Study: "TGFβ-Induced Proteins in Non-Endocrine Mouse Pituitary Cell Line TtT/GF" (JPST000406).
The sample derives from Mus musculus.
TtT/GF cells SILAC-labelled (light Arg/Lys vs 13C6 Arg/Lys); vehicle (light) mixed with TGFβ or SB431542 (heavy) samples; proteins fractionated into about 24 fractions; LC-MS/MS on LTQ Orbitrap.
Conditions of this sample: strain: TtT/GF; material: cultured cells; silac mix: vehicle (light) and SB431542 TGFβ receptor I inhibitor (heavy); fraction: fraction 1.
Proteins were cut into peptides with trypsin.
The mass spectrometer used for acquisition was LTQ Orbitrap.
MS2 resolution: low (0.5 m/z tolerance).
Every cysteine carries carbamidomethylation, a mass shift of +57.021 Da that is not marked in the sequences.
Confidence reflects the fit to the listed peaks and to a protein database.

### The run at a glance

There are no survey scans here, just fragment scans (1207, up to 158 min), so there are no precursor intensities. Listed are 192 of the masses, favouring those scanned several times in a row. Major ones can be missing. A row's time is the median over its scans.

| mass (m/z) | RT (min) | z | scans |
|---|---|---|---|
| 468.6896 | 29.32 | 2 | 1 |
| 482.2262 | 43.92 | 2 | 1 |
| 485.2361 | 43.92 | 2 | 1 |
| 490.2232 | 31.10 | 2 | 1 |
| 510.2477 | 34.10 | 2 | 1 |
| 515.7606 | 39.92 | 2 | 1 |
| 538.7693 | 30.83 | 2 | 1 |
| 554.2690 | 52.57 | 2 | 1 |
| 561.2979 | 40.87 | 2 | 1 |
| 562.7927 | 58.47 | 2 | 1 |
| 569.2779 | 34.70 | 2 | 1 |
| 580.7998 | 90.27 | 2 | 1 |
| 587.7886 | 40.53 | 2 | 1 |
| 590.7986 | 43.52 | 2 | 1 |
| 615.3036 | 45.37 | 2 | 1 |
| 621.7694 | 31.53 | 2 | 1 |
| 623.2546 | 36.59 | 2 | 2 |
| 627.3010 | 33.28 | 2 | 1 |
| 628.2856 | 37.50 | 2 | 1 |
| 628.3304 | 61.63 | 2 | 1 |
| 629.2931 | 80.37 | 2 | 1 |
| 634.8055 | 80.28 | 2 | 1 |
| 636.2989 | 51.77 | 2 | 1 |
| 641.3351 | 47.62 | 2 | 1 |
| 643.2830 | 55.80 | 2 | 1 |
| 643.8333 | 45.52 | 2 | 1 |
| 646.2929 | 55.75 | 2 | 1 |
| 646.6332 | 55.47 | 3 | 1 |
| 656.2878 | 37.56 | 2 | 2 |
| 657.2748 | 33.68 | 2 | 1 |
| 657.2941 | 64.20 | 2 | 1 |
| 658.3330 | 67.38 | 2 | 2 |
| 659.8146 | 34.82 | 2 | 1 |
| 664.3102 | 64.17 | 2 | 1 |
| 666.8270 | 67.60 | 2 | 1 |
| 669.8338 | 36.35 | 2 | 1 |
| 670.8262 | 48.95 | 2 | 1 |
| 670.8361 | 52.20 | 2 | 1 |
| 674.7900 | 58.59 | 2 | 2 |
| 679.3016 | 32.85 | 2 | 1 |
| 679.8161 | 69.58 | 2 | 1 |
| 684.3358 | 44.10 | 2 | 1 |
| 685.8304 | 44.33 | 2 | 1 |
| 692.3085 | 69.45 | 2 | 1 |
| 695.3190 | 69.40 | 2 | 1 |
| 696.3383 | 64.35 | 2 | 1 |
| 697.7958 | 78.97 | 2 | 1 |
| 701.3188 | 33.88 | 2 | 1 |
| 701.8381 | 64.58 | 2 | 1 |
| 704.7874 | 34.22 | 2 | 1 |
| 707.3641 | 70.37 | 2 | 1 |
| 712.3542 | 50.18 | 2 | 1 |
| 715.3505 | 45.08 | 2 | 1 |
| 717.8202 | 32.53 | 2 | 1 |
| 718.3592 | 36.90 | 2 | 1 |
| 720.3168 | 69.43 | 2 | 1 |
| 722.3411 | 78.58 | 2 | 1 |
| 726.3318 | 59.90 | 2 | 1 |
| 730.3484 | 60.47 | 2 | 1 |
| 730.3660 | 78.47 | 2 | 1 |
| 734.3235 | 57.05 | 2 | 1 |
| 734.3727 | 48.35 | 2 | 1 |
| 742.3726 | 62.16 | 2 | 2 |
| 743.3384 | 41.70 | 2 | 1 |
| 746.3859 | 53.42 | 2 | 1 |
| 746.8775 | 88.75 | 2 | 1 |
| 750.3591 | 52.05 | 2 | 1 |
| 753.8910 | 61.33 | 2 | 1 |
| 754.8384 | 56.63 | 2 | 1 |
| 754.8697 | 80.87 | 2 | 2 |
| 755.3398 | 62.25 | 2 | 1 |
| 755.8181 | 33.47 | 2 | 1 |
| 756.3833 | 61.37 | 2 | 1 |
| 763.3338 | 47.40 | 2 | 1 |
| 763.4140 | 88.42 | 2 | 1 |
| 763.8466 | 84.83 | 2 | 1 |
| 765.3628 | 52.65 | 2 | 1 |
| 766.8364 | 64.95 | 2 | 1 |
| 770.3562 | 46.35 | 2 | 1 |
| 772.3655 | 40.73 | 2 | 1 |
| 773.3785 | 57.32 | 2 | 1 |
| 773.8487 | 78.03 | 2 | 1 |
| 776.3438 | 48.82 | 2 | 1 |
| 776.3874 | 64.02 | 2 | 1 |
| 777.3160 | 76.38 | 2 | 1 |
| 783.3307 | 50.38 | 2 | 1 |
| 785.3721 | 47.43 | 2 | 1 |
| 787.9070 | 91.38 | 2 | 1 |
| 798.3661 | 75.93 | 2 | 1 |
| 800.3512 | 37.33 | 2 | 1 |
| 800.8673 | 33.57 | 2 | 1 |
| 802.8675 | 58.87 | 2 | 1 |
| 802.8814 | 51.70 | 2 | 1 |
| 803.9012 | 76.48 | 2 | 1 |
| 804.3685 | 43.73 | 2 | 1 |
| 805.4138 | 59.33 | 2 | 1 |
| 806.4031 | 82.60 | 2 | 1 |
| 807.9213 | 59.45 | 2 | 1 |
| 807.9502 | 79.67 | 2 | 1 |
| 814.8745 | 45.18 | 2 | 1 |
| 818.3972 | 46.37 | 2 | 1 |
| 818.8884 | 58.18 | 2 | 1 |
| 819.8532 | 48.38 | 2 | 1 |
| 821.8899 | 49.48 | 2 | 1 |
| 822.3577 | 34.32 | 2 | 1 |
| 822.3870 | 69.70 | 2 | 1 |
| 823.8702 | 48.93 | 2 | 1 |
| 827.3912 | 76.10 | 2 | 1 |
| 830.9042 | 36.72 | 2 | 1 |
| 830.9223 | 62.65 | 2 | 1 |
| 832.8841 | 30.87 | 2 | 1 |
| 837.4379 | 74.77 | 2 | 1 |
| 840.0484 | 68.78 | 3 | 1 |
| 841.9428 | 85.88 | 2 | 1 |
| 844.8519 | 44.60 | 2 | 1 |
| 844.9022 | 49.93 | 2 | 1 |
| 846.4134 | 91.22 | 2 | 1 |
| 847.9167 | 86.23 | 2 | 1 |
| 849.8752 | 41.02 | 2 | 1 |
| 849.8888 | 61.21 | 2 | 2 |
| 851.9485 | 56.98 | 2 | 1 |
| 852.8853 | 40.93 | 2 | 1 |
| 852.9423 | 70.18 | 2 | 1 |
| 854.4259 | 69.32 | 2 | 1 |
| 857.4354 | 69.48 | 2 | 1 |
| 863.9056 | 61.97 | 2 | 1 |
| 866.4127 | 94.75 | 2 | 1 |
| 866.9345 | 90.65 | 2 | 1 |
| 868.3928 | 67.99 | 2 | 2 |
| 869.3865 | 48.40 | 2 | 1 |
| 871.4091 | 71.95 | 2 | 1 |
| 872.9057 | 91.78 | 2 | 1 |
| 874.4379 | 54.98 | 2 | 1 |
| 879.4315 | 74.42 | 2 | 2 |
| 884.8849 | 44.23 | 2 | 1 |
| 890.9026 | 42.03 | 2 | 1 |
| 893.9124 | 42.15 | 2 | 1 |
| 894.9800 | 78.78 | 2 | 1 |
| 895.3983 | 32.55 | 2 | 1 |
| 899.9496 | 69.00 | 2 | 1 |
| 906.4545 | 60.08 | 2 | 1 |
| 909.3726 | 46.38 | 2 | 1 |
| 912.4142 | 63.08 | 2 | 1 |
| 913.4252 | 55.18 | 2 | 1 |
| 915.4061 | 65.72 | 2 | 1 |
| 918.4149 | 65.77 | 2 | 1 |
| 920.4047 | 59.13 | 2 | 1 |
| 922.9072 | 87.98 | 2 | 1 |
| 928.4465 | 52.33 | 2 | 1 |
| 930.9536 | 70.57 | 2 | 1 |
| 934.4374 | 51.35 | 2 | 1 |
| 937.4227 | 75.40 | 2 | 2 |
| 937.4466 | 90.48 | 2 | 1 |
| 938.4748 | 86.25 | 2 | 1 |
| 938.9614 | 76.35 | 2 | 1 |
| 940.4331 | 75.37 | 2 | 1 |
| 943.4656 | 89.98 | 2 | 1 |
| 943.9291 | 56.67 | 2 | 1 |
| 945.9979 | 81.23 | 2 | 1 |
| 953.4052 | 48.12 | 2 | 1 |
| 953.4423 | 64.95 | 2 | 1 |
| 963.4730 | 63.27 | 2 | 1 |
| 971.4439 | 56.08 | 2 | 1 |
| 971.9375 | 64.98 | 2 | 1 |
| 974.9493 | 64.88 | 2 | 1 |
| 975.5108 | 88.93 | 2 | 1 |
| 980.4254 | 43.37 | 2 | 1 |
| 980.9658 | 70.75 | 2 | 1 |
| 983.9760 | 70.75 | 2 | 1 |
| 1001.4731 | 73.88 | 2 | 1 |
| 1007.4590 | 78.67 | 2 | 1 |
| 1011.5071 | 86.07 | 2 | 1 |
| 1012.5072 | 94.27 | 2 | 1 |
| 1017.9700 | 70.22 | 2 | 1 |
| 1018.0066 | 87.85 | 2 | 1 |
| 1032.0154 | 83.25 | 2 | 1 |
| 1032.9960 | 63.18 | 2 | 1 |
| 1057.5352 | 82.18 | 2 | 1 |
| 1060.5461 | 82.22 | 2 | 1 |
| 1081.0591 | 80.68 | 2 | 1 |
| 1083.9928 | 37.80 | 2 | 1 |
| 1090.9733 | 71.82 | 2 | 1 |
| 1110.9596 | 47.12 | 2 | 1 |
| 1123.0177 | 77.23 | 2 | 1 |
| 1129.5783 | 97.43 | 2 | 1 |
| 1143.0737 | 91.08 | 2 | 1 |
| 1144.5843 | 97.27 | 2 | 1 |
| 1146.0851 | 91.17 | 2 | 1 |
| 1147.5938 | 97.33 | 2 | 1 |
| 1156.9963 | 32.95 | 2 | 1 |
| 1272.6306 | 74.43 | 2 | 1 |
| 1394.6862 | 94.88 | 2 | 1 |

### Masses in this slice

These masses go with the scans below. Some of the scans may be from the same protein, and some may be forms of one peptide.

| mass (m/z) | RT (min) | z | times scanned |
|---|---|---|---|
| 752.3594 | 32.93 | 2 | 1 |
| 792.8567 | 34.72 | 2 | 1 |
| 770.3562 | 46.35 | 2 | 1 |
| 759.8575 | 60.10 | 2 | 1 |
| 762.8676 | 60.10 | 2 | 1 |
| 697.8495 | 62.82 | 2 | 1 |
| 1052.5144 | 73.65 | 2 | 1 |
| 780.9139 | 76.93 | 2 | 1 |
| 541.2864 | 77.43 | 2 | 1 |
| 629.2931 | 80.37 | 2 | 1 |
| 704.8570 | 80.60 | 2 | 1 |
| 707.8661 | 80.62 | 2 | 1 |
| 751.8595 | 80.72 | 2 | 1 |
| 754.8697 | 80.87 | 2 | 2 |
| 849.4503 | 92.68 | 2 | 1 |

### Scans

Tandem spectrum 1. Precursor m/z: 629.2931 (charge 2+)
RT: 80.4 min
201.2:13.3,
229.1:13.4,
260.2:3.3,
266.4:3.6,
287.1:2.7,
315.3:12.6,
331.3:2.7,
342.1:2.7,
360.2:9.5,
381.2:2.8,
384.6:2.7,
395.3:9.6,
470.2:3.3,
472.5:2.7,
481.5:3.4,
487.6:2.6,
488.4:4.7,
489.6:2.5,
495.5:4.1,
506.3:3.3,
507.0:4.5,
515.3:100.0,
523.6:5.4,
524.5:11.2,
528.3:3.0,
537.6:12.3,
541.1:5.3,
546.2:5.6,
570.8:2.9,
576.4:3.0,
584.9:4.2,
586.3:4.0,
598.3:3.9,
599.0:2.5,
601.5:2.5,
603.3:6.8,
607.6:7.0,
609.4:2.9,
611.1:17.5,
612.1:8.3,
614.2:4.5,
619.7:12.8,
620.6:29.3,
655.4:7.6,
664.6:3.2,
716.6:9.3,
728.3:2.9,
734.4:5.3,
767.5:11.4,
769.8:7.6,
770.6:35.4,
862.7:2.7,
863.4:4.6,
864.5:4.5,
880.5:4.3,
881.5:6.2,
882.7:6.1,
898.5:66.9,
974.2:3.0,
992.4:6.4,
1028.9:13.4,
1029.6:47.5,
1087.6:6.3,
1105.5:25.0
Ions assigned:
- y2 +LK[+6.0201], 266.4
- y3 +E, 395.3
- y4 +E, 524.5
- y5 +M, 655.4
- y6 +D, 770.6
- y7 +Q, 898.5
- y8 +M, 1029.6
- y8++, 515.3
- b2 +DL, 229.1
- b3 +M, 360.2
- b4 +Q, 488.4
- b5 +D, 603.3
- b6 +M, 734.4
- b7 +E, 863.4
- b8 +E, 992.4
- b9 +L, 1105.5
- y7-H2O, 880.5
- y7-NH3, 881.5
- b3-H2O, 342.1
- b4-H2O, 470.2
- b5-NH3, 586.3
- b9-H2O, 1087.6
- a2, 201.2
- precursor-H2O++, 620.6
Candidate sequences:
1. DLMQDMEELK[+6.0201] - firm

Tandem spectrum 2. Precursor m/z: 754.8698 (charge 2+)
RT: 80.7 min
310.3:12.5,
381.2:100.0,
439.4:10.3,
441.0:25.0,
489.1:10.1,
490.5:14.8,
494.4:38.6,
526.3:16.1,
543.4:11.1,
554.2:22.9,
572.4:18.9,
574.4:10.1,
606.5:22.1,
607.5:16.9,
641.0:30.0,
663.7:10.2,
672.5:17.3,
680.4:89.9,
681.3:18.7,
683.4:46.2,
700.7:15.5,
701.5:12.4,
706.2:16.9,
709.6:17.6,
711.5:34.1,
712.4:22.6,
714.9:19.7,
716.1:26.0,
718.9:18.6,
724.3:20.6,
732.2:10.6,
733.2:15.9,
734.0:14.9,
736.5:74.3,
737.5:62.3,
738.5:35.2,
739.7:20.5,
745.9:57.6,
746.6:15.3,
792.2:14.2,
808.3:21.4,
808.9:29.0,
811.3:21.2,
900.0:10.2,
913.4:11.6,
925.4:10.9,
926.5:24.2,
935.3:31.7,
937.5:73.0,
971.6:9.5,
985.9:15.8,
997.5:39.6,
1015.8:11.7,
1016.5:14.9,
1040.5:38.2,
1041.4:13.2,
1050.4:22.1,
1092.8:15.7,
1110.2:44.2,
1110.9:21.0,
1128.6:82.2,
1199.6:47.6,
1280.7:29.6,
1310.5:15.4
Ions assigned:
- y2 +ER[+6.0201], 310.3
- y3 +A, 381.2
- y4 +I, 494.4
- y5 +W, 680.4
- y7 +EQ, 937.5
- y10 +DDL, 1280.7
- y10++, 641.0
- b5, 572.4
- b9, 1128.6
- b10 +A, 1199.6
- b5-H2O, 554.2
- b6-H2O, 683.4
- b7-H2O, 811.3
- b8-H2O, 997.5
- precursor-H2O++, 745.9
- y5 isotope, 681.3
Candidate sequences:
1. EVDDLEQWIAER[+6.0201] - firm

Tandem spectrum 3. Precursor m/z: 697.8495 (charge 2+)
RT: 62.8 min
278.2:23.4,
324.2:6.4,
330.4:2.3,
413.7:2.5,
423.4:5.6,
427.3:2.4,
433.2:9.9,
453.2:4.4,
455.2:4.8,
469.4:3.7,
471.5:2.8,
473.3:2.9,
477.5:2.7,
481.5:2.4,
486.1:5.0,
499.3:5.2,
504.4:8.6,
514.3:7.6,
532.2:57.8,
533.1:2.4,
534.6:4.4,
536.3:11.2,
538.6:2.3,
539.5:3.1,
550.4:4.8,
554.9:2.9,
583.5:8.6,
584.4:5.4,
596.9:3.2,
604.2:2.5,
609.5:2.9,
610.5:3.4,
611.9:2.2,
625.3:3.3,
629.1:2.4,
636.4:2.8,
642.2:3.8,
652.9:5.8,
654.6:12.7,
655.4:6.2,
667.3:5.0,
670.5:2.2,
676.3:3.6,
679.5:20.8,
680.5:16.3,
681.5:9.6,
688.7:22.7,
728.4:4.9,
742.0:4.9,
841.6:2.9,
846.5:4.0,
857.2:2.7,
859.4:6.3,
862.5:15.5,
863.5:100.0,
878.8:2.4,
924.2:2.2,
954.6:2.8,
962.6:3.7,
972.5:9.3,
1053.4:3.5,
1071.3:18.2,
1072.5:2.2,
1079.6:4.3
Ions assigned:
- y3 +GNK[+6.0201], 324.2
- y5 +LV, 536.3
- y8 +PMV, 863.5
- y9 +V, 962.6
- b4, 433.2
- b5 +V, 532.2
- b8 +PMV, 859.4
- b9 +L, 972.5
- y8-NH3, 846.5
- b5-H2O, 514.3
- b10-H2O, 1053.4
- precursor-H2O++, 688.7
- b5 isotope, 533.1
Candidate sequences:
1. DSDDVPMVLVGNK[+6.0201] - firm

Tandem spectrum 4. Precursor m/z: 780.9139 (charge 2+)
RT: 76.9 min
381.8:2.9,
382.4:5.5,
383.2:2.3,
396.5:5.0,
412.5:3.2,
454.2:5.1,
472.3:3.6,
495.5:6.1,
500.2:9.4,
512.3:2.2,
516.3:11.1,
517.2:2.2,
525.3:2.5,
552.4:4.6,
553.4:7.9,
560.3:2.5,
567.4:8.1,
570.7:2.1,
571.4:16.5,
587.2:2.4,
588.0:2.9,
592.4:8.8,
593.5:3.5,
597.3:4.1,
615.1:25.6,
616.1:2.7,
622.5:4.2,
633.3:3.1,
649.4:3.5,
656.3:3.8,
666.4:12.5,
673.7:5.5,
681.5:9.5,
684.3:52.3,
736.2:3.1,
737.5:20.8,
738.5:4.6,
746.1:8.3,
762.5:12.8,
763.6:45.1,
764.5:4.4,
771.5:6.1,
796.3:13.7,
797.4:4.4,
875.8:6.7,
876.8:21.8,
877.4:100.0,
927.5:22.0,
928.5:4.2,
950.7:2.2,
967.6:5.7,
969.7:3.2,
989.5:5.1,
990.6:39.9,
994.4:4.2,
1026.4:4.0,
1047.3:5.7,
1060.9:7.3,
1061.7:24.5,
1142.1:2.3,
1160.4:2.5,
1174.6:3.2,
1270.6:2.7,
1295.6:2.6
Ions assigned:
- y5, 567.4
- y6 +V, 666.4
- y8 +PN, 877.4
- y9 +L, 990.6
- y10 +A, 1061.7
- y11 +L, 1174.6
- b5, 500.2
- b6 +A, 571.4
- b7 +L, 684.3
- b13, 1295.6
- y6-NH3, 649.4
- y7-H2O, 762.5
- b6-H2O, 553.4
- a5, 472.3
- b8-H2O or y7-NH3, 763.6
Candidate sequences:
1. GDVDLALPNVEGDLK[+6.0201] - firm

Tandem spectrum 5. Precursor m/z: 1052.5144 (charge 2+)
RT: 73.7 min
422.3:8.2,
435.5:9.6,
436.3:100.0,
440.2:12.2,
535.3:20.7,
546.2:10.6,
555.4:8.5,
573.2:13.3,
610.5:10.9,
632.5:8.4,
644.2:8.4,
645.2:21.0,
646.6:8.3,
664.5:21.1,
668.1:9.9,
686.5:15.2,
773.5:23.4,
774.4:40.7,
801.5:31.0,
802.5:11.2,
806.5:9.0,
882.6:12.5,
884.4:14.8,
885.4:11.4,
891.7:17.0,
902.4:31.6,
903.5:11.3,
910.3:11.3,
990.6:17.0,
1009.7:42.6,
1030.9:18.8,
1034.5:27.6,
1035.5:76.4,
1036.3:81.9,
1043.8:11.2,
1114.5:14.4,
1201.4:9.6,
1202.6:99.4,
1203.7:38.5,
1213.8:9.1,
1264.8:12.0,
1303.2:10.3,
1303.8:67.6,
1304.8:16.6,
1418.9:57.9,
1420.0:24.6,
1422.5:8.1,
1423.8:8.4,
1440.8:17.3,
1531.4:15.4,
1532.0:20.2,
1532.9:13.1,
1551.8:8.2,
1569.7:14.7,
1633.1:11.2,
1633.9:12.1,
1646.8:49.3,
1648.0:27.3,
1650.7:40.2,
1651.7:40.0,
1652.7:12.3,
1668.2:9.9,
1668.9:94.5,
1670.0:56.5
Ions assigned:
- y4, 436.3
- y5 +V, 535.3
- y6 +E, 664.5
- y8 +NI, 891.7
- y9 +V, 990.6
- y11 +PD, 1202.6
- y12 +T, 1303.8
- y13 +D, 1418.9
- y14 +I, 1532.0
- y15 +D, 1646.8
- b5, 573.2
- b6 +I, 686.5
- b7 +D, 801.5
- b8 +T, 902.4
- b10 +PD, 1114.5
- b11 +V, 1213.8
- b13 +NI, 1440.8
- b14 +E, 1569.7
- b15 +V, 1668.9
- b4-H2O, 440.2
- b5-H2O, 555.4
- b8-H2O, 884.4
- b13-NH3, 1423.8
- b14-H2O, 1551.8
- a7, 773.5
- precursor-H2O++, 1043.8
- b7 isotope, 802.5
- b8 isotope, 903.5
- y11 isotope, 1203.7
- y12 isotope, 1304.8
- y13 isotope, 1420.0
- y14 isotope, 1532.9
- y15 isotope, 1648.0
- b15 isotope, 1670.0
Candidate sequences:
1. CPTVDIDTPDVNIEVPEGK[+6.0201] - firm

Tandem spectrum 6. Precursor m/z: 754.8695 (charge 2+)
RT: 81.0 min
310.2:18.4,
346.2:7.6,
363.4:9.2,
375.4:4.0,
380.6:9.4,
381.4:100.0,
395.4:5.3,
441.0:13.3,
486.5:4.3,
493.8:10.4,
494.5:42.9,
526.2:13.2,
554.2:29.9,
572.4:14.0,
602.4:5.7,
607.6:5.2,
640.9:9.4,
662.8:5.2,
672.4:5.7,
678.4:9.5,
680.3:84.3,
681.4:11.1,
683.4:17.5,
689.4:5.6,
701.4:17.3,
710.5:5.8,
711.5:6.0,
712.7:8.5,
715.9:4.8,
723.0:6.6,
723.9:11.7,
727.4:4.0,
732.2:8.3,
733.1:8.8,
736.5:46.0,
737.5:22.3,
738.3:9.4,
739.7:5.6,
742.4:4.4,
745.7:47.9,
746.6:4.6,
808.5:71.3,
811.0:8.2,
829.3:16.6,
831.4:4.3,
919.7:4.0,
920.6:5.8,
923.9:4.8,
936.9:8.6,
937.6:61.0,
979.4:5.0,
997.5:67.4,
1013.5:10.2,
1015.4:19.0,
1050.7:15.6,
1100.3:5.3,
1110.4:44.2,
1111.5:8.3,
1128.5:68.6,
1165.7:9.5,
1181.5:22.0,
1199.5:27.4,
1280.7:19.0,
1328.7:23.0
Same precursor as scan 2 and at about the same time. The peaks in common include scan 2's b10, y2, y3, y4, y5, y7, y10 and y10++.
Ions assigned:
- y2 +ER[+6.0201], 310.2
- y3 +A, 381.4
- y4 +I, 494.5
- y5 +W, 680.3
- y6 +Q, 808.5
- y7 +E, 937.6
- y8 +L, 1050.7
- y8++, 526.2
- y9 +D, 1165.7
- y10 +D, 1280.7
- y10++, 640.9
- b5, 572.4
- b6 +E, 701.4
- b7 +Q, 829.3
- b8 +W, 1015.4
- b9 +I, 1128.5
- b10 +A, 1199.5
- b11 +E, 1328.7
- y3-H2O, 363.4
- y7-H2O, 919.7
- y7-NH3, 920.6
- b4-H2O, 441.0
- b5-H2O, 554.2
- b6-H2O, 683.4
- b8-H2O, 997.5
- b10-H2O, 1181.5
- precursor-H2O++, 745.7
- y5 isotope, 681.4
Candidate sequences:
1. EVDDLEQWIAER[+6.0201] - firm

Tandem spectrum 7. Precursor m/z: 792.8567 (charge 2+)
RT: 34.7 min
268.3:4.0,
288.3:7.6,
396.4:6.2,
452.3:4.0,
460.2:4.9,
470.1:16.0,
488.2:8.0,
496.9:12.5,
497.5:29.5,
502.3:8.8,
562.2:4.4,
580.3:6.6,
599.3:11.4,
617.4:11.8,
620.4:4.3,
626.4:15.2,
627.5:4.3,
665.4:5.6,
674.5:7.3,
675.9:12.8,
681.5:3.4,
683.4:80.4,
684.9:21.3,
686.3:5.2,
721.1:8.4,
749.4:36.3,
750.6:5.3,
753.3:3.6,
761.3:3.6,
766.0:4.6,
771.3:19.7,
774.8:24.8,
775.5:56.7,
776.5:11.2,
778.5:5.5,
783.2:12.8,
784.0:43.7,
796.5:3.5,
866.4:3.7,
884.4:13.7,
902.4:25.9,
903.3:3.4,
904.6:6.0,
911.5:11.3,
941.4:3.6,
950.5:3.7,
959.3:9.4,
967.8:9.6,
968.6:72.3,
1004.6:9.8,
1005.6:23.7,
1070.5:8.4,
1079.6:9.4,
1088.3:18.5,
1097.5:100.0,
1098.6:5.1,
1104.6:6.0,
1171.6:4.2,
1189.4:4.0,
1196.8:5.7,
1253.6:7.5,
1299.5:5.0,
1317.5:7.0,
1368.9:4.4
Ions assigned:
- y2 +SR[+6.0201], 268.3
- y3 +Q, 396.4
- y4 +T, 497.5
- y5 +E, 626.4
- y6 +G, 683.4
- y7 +L, 796.5
- y8 +D, 911.5
- y9 +G, 968.6
- y10 +E, 1097.5
- y11 +V, 1196.8
- y12 +G, 1253.6
- y13++ +D, 684.9
- y14++ +E, 749.4
- b5, 488.2
- b6 +E, 617.4
- b9 +GDL, 902.4
- b10 +G, 959.3
- b11 +E, 1088.3
- b12 +T, 1189.4
- b13 +Q, 1317.5
- y6-H2O, 665.4
- y7-H2O, 778.5
- y9-H2O, 950.5
- y10-H2O, 1079.6
- y13-H2O++, 675.9
- b5-H2O, 470.1
- b6-H2O, 599.3
- b8-H2O, 771.3
- b9-H2O, 884.4
- b10-H2O, 941.4
- b11-H2O, 1070.5
- b12-H2O, 1171.6
- b13-H2O, 1299.5
- a5, 460.2
- a8, 761.3
- precursor-H2O++, 784.0
- b9 isotope, 903.3
- y10 isotope, 1098.6
Candidate sequences:
1. SEDGVEGDLGETQSR[+6.0201] - firm

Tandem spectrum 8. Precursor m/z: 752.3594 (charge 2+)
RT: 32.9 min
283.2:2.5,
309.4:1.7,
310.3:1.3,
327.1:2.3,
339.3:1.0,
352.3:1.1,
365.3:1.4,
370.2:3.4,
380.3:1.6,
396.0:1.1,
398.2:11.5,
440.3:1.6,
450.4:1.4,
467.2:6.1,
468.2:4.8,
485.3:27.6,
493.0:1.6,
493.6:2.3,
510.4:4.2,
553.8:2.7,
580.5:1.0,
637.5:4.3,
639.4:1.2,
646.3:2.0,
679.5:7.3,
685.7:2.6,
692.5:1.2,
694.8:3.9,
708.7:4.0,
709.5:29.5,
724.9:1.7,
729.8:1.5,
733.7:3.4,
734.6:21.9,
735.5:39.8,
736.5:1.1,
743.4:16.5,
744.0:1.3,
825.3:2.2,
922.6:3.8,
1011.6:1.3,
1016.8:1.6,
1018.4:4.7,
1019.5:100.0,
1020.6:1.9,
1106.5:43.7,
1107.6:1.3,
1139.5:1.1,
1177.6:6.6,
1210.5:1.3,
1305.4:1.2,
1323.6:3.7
Ions assigned:
- y6, 679.5
- y9 +GDA, 922.6
- y10 +P, 1019.5
- y10++, 510.4
- y11 +S, 1106.5
- y11++, 553.8
- y12 +A, 1177.6
- y14++ +PN, 694.8
- b3 +DPN, 327.1
- b4 +A, 398.2
- b5 +S, 485.3
- b9, 825.3
- b12 +GEQ, 1139.5
- b13 +A, 1210.5
- b14 +I, 1323.6
- y13-H2O++, 637.5
- b5-H2O, 467.2
- a4, 370.2
- precursor-H2O++, 743.4
- y10 isotope, 1020.6
- y11 isotope, 1107.6
Candidate sequences:
1. DPNASPGDAGEQAIR[+6.0201] - firm

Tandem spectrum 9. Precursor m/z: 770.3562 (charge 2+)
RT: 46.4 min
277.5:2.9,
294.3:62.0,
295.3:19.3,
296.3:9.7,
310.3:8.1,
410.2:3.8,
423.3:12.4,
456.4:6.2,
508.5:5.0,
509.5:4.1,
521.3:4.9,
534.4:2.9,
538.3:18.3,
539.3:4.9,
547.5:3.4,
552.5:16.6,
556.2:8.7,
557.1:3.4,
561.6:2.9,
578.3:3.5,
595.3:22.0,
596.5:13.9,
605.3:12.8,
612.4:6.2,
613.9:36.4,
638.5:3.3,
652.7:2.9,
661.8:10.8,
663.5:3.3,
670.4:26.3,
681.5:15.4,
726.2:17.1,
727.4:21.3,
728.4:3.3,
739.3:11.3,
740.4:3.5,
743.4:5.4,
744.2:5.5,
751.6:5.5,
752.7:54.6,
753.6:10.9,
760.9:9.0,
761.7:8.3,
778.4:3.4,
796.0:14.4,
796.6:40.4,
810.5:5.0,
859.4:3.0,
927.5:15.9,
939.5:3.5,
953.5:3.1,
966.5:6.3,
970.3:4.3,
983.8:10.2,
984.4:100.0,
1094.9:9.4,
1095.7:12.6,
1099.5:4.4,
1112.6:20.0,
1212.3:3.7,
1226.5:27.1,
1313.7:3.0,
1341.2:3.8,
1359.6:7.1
Ions assigned:
- y2 +ER[+6.0201], 310.3
- y3 +L, 423.3
- y4 +E, 552.5
- y5 +E, 681.5
- y6 +D, 796.6
- y7 +M, 927.5
- y8 +G, 984.4
- y9 +Q, 1112.6
- y10 +N, 1226.5
- y10++, 613.9
- y11++ +I, 670.4
- b5, 556.2
- b8 +GMD, 859.4
- b12, 1359.6
- y4-H2O, 534.4
- y5-H2O, 663.5
- y6-H2O, 778.4
- y8-H2O, 966.5
- b4-H2O, 410.2
- b5-H2O, 538.3
- b6-H2O, 595.3
- b7-NH3, 727.4
- b10-H2O, 1099.5
- b7-NH3 isotope, 728.4
Candidate sequences:
1. EAINQGMDEELER[+6.0201] - firm

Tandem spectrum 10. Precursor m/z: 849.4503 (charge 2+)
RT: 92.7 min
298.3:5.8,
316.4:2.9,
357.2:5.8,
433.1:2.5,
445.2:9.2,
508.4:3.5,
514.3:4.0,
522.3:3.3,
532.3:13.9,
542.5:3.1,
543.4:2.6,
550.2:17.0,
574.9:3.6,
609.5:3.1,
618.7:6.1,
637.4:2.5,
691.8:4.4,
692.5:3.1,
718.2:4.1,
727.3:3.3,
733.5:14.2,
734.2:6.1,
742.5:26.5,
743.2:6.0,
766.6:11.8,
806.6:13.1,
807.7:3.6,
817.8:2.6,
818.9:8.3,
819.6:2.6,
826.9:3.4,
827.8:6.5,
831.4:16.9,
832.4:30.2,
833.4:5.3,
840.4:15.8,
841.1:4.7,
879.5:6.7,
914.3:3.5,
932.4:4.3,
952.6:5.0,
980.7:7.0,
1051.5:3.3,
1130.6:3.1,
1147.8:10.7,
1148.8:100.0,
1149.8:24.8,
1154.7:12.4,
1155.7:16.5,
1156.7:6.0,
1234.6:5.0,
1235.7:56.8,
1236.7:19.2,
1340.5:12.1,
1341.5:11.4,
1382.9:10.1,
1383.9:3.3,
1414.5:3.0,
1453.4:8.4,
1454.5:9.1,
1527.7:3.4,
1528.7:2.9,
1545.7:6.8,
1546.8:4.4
Ions assigned:
- y4, 508.4
- y5 +E, 637.4
- y6 +E, 766.6
- y7 +I, 879.5
- y8 +T, 980.7
- y10 +PA, 1148.8
- y10++, 574.9
- y11 +S, 1235.7
- y12 +F, 1382.9
- y13++ +T, 742.5
- b3 +DVT, 316.4
- b5 +FS, 550.2
- b8 +PAT, 819.6
- y13-H2O++, 733.5
- b3-H2O, 298.3
- b4-H2O, 445.2
- b5-H2O, 532.3
- a5, 522.3
- precursor-H2O++, 840.4
- y10 isotope, 1149.8
- y11 isotope, 1236.7
- y12 isotope, 1383.9
Candidate sequences:
1. DVTFSPATIEEELIK[+6.0201] - firm

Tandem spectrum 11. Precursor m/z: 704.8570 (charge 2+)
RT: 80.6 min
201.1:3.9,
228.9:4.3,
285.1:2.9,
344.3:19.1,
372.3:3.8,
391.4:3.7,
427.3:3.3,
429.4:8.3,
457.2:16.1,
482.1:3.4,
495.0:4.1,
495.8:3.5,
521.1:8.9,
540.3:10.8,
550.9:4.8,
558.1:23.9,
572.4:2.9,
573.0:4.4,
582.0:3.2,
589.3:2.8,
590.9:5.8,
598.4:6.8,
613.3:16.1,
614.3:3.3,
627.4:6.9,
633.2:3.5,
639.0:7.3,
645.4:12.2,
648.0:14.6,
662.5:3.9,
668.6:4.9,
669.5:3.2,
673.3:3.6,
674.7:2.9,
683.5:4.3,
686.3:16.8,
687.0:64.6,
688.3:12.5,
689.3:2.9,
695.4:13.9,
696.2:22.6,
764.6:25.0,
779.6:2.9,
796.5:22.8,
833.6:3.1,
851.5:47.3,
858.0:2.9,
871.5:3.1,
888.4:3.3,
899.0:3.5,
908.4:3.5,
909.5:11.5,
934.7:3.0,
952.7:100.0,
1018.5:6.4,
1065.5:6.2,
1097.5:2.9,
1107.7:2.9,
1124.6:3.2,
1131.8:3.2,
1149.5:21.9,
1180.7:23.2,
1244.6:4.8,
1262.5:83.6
Ions assigned:
- y3 +MIK, 391.4
- y6 +PEF, 764.6
- y7 +S, 851.5
- y8 +T, 952.7
- y10 +DI, 1180.7
- y10++, 590.9
- b3 +DID, 344.3
- b4 +I, 457.2
- b5 +T, 558.1
- b6 +S, 645.4
- b8 +PE, 871.5
- b9 +F, 1018.5
- b10 +M, 1149.5
- b11 +I, 1262.5
- b5-H2O, 540.3
- b6-H2O, 627.4
- b11-H2O, 1244.6
- a2, 201.1
- a4, 429.4
- precursor-H2O++, 696.2
Candidate sequences:
1. DIDITSPEFMIK - firm

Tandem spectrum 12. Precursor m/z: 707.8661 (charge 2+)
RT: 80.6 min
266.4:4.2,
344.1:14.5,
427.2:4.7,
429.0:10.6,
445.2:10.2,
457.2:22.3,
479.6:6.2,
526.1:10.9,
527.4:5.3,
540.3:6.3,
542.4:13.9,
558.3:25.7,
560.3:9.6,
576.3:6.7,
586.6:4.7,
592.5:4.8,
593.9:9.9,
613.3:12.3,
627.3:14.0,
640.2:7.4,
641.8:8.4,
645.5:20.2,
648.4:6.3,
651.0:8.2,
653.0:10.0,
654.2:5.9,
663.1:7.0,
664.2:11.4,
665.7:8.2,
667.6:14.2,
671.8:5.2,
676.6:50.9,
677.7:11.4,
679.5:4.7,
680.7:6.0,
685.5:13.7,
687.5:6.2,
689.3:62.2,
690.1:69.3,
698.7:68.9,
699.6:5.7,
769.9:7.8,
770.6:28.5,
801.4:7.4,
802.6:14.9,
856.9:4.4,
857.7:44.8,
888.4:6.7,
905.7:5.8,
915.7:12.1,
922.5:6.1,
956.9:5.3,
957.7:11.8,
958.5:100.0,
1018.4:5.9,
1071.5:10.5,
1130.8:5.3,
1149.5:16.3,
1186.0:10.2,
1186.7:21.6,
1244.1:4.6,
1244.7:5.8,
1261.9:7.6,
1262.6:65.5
Against scan 11, this peptide measures about 6.02 Da heavier. The peaks in common include scan 11's b3, b4, b5, b6, b9, b10 and b11. Shifted by that mass, divided by the ion's charge: scan 11's y6 to 770.6, y7 to 857.7, y8 to 958.5, y10 to 1186.7, y10++ to 593.9.
Ions assigned:
- y2 +IK[+6.0201], 266.4
- y6, 770.6
- y7 +S, 857.7
- y8 +T, 958.5
- y9 +I, 1071.5
- y10 +D, 1186.7
- y10++, 593.9
- b3 +DID, 344.1
- b4 +I, 457.2
- b5 +T, 558.3
- b6 +S, 645.5
- b9 +PEF, 1018.4
- b10 +M, 1149.5
- b11 +I, 1262.6
- b5-H2O, 540.3
- b6-H2O, 627.3
- b11-H2O, 1244.7
- precursor-H2O++, 698.7
Candidate sequences:
1. DIDITSPEFMIK[+6.0201] - firm

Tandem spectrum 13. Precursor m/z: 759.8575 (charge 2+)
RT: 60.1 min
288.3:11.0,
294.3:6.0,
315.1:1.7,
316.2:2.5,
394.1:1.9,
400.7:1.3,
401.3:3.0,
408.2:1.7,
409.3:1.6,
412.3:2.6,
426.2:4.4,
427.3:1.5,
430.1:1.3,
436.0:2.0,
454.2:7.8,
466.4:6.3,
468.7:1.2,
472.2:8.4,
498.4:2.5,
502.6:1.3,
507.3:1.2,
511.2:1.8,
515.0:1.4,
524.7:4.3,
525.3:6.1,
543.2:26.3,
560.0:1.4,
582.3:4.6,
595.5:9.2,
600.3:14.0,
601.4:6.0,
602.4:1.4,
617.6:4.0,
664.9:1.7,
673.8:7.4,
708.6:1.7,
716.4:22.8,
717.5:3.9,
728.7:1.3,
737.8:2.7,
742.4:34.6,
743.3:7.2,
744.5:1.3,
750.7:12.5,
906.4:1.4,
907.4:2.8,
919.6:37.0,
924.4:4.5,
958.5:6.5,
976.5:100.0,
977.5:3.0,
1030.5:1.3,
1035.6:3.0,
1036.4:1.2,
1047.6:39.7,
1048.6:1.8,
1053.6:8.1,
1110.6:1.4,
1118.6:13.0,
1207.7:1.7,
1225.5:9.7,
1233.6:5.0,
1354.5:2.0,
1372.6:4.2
Ions assigned:
- y2 +FK, 294.3
- y4 +GD, 466.4
- y5 +E, 595.5
- y8 +PNL, 919.6
- y9 +G, 976.5
- y10 +A, 1047.6
- y11 +A, 1118.6
- y12 +D, 1233.6
- y12++, 617.6
- y13++ +L, 673.8
- b4, 401.3
- b5 +A, 472.2
- b6 +A, 543.2
- b7 +G, 600.3
- b10 +PNL, 924.4
- b11 +E, 1053.6
- b12 +G, 1110.6
- b13 +D, 1225.5
- b14 +F, 1372.6
- y9-H2O, 958.5
- b5-H2O, 454.2
- b6-H2O, 525.3
- b7-H2O, 582.3
- b10-NH3, 907.4
- b11-H2O, 1035.6
- precursor-H2O++, 750.7
- b7 isotope, 601.4
- y9 isotope, 977.5
- b11-H2O isotope, 1036.4
- y10 isotope, 1048.6
Candidate sequences:
1. GDLDAAGPNLEGDFK - firm

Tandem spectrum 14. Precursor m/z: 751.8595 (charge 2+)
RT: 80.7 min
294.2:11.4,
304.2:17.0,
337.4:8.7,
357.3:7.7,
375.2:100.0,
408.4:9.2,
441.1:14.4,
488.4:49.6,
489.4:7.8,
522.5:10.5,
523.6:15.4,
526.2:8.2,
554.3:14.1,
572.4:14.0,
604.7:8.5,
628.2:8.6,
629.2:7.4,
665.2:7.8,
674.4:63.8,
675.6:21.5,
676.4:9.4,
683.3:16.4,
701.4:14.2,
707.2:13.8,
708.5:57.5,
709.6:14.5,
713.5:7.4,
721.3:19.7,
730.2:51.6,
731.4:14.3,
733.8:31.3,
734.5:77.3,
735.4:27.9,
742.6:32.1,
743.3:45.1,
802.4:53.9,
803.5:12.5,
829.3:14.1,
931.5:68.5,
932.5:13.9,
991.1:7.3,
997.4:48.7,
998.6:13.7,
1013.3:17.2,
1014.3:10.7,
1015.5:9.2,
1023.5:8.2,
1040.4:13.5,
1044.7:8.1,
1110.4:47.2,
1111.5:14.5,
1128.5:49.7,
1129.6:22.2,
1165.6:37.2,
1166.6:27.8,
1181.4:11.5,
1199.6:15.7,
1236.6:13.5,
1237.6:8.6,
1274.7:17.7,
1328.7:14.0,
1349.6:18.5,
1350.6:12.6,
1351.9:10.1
Against scan 6, the neutral mass is about 6.02 Da lighter. Shared peaks include scan 6's b5, b6, b7, b9, b10 and b11. Shifted by that mass: scan 6's y2 to 304.2, y3 to 375.2, y4 to 488.4, y5 to 674.4, y6 to 802.4.
Ions assigned:
- y2 +ER, 304.2
- y3 +A, 375.2
- y4 +I, 488.4
- y5 +W, 674.4
- y6 +Q, 802.4
- y7 +E, 931.5
- y10 +DDL, 1274.7
- b5, 572.4
- b6 +E, 701.4
- b7 +Q, 829.3
- b9 +WI, 1128.5
- b10 +A, 1199.6
- b11 +E, 1328.7
- y3-H2O, 357.3
- b5-H2O, 554.3
- b6-H2O, 683.3
- precursor-H2O++, 742.6
- y4 isotope, 489.4
- y5 isotope, 675.6
- y6 isotope, 803.5
- y7 isotope, 932.5
- b9 isotope, 1129.6
Candidate sequences:
1. EVDDLEQWIAER - firm

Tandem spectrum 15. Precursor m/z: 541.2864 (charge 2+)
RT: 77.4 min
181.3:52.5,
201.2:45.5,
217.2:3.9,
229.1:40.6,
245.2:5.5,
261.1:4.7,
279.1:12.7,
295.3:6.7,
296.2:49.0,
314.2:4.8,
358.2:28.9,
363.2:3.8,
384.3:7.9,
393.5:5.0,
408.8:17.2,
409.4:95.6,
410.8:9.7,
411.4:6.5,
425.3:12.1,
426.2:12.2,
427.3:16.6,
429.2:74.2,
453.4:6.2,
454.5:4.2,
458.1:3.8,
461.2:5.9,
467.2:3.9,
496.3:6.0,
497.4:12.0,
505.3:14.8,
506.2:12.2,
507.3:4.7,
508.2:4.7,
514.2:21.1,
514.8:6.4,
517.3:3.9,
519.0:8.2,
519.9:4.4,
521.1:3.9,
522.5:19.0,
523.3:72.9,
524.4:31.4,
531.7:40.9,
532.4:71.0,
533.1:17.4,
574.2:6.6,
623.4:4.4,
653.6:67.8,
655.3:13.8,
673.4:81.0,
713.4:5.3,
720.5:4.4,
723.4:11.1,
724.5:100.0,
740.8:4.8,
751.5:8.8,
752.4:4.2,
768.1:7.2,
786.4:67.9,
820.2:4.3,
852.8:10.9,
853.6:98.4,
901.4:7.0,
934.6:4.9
Ions assigned:
- y1 +R[+6.0201], 181.3
- y2 +D, 296.2
- y3 +L, 409.4
- y5 +LM, 653.6
- y6 +A, 724.5
- y7 +E, 853.6
- y7++, 427.3
- b2 +DL, 229.1
- b3 +E, 358.2
- b4 +A, 429.2
- b6 +LM, 673.4
- b7 +L, 786.4
- b8 +D, 901.4
- y2-NH3, 279.1
- b6-H2O, 655.3
- a2, 201.2
- precursor-H2O++, 532.4
Candidate sequences:
1. DLEALMLDR[+6.0201] - firm

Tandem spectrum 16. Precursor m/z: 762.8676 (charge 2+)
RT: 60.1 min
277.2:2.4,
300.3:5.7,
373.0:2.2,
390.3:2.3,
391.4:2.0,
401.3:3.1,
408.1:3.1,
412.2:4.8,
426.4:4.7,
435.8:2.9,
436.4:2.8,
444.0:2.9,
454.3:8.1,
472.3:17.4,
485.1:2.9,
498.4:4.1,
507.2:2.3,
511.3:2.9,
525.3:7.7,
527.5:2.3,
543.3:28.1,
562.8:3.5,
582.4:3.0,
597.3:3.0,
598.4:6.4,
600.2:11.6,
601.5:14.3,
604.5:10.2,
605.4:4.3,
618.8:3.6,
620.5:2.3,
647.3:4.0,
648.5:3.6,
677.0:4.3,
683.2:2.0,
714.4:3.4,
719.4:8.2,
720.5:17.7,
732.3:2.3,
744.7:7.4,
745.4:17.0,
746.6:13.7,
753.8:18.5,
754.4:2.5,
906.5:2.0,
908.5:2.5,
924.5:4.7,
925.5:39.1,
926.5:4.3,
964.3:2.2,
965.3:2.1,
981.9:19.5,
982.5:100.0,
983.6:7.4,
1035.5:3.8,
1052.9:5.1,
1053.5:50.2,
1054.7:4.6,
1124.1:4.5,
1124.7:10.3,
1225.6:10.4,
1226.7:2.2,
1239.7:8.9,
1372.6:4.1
Against scan 13, this peptide measures about 6.02 Da heavier. The peaks in common include scan 13's b4, b6, b10, b13 and b14. Shifted by that mass: that scan's y2 to 300.3, y5 to 601.5, y8 to 925.5, y9 to 982.5, y10 to 1053.5.
Ions assigned:
- y2 +FK[+6.0201], 300.3
- y5 +EGD, 601.5
- y6 +L, 714.4
- y8 +PN, 925.5
- y9 +G, 982.5
- y10 +A, 1053.5
- y11 +A, 1124.7
- y12 +D, 1239.7
- y12++, 620.5
- y13++ +L, 677.0
- b4, 401.3
- b6 +AA, 543.3
- b10, 924.5
- b13 +EGD, 1225.6
- b14 +F, 1372.6
- y8-NH3, 908.5
- b6-H2O, 525.3
- b7-H2O, 582.4
- b10-H2O, 906.5
- y4-H2O or b5-H2O, 454.3
- b5 or y4, 472.3
- precursor-H2O++, 753.8
- y8 isotope, 926.5
- y9 isotope, 983.6
- y10 isotope, 1054.7
- b13 isotope, 1226.7
Candidate sequences:
1. GDLDAAGPNLEGDFK[+6.0201] - firm

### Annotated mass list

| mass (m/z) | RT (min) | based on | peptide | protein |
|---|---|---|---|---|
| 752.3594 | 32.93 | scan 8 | DPNASPGDAGEQAIR[+6.0201] | Vcl |
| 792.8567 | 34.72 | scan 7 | SEDGVEGDLGETQSR[+6.0201] | Ahnak |
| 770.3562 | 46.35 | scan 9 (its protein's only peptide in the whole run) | EAINQGMDEELER[+6.0201] | Pdhb (rests on one peptide) |
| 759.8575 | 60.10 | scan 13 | GDLDAAGPNLEGDFK | Ahnak |
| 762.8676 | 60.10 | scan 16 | GDLDAAGPNLEGDFK[+6.0201] | Ahnak |
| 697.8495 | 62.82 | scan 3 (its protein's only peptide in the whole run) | DSDDVPMVLVGNK[+6.0201] | Hras (or a close relative) (rests on one peptide) |
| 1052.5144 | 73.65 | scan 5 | CPTVDIDTPDVNIEVPEGK[+6.0201] | Ahnak |
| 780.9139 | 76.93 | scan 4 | GDVDLALPNVEGDLK[+6.0201] | Ahnak |
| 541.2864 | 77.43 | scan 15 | DLEALMLDR[+6.0201] | Pgm1 |
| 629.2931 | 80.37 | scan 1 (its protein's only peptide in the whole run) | DLMQDMEELK[+6.0201] | Clip1 (rests on one peptide) |
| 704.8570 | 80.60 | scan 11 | DIDITSPEFMIK | Ahnak |
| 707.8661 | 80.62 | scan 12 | DIDITSPEFMIK[+6.0201] | Ahnak |
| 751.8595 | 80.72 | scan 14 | EVDDLEQWIAER | Sptbn1 |
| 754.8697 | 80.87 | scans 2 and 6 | EVDDLEQWIAER[+6.0201] | Sptbn1 |
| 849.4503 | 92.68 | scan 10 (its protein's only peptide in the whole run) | DVTFSPATIEEELIK[+6.0201] | Manf (rests on one peptide) |

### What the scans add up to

- Scans 4, 5, 7, 11, 12, 13 and 16: 5 peptides of AHNAK nucleoprotein (Ahnak, E9Q616). These scans cover residues 136-150, 173-184, 3159-3173, 4201-4219 and 4253-4267 of its 5656 residues.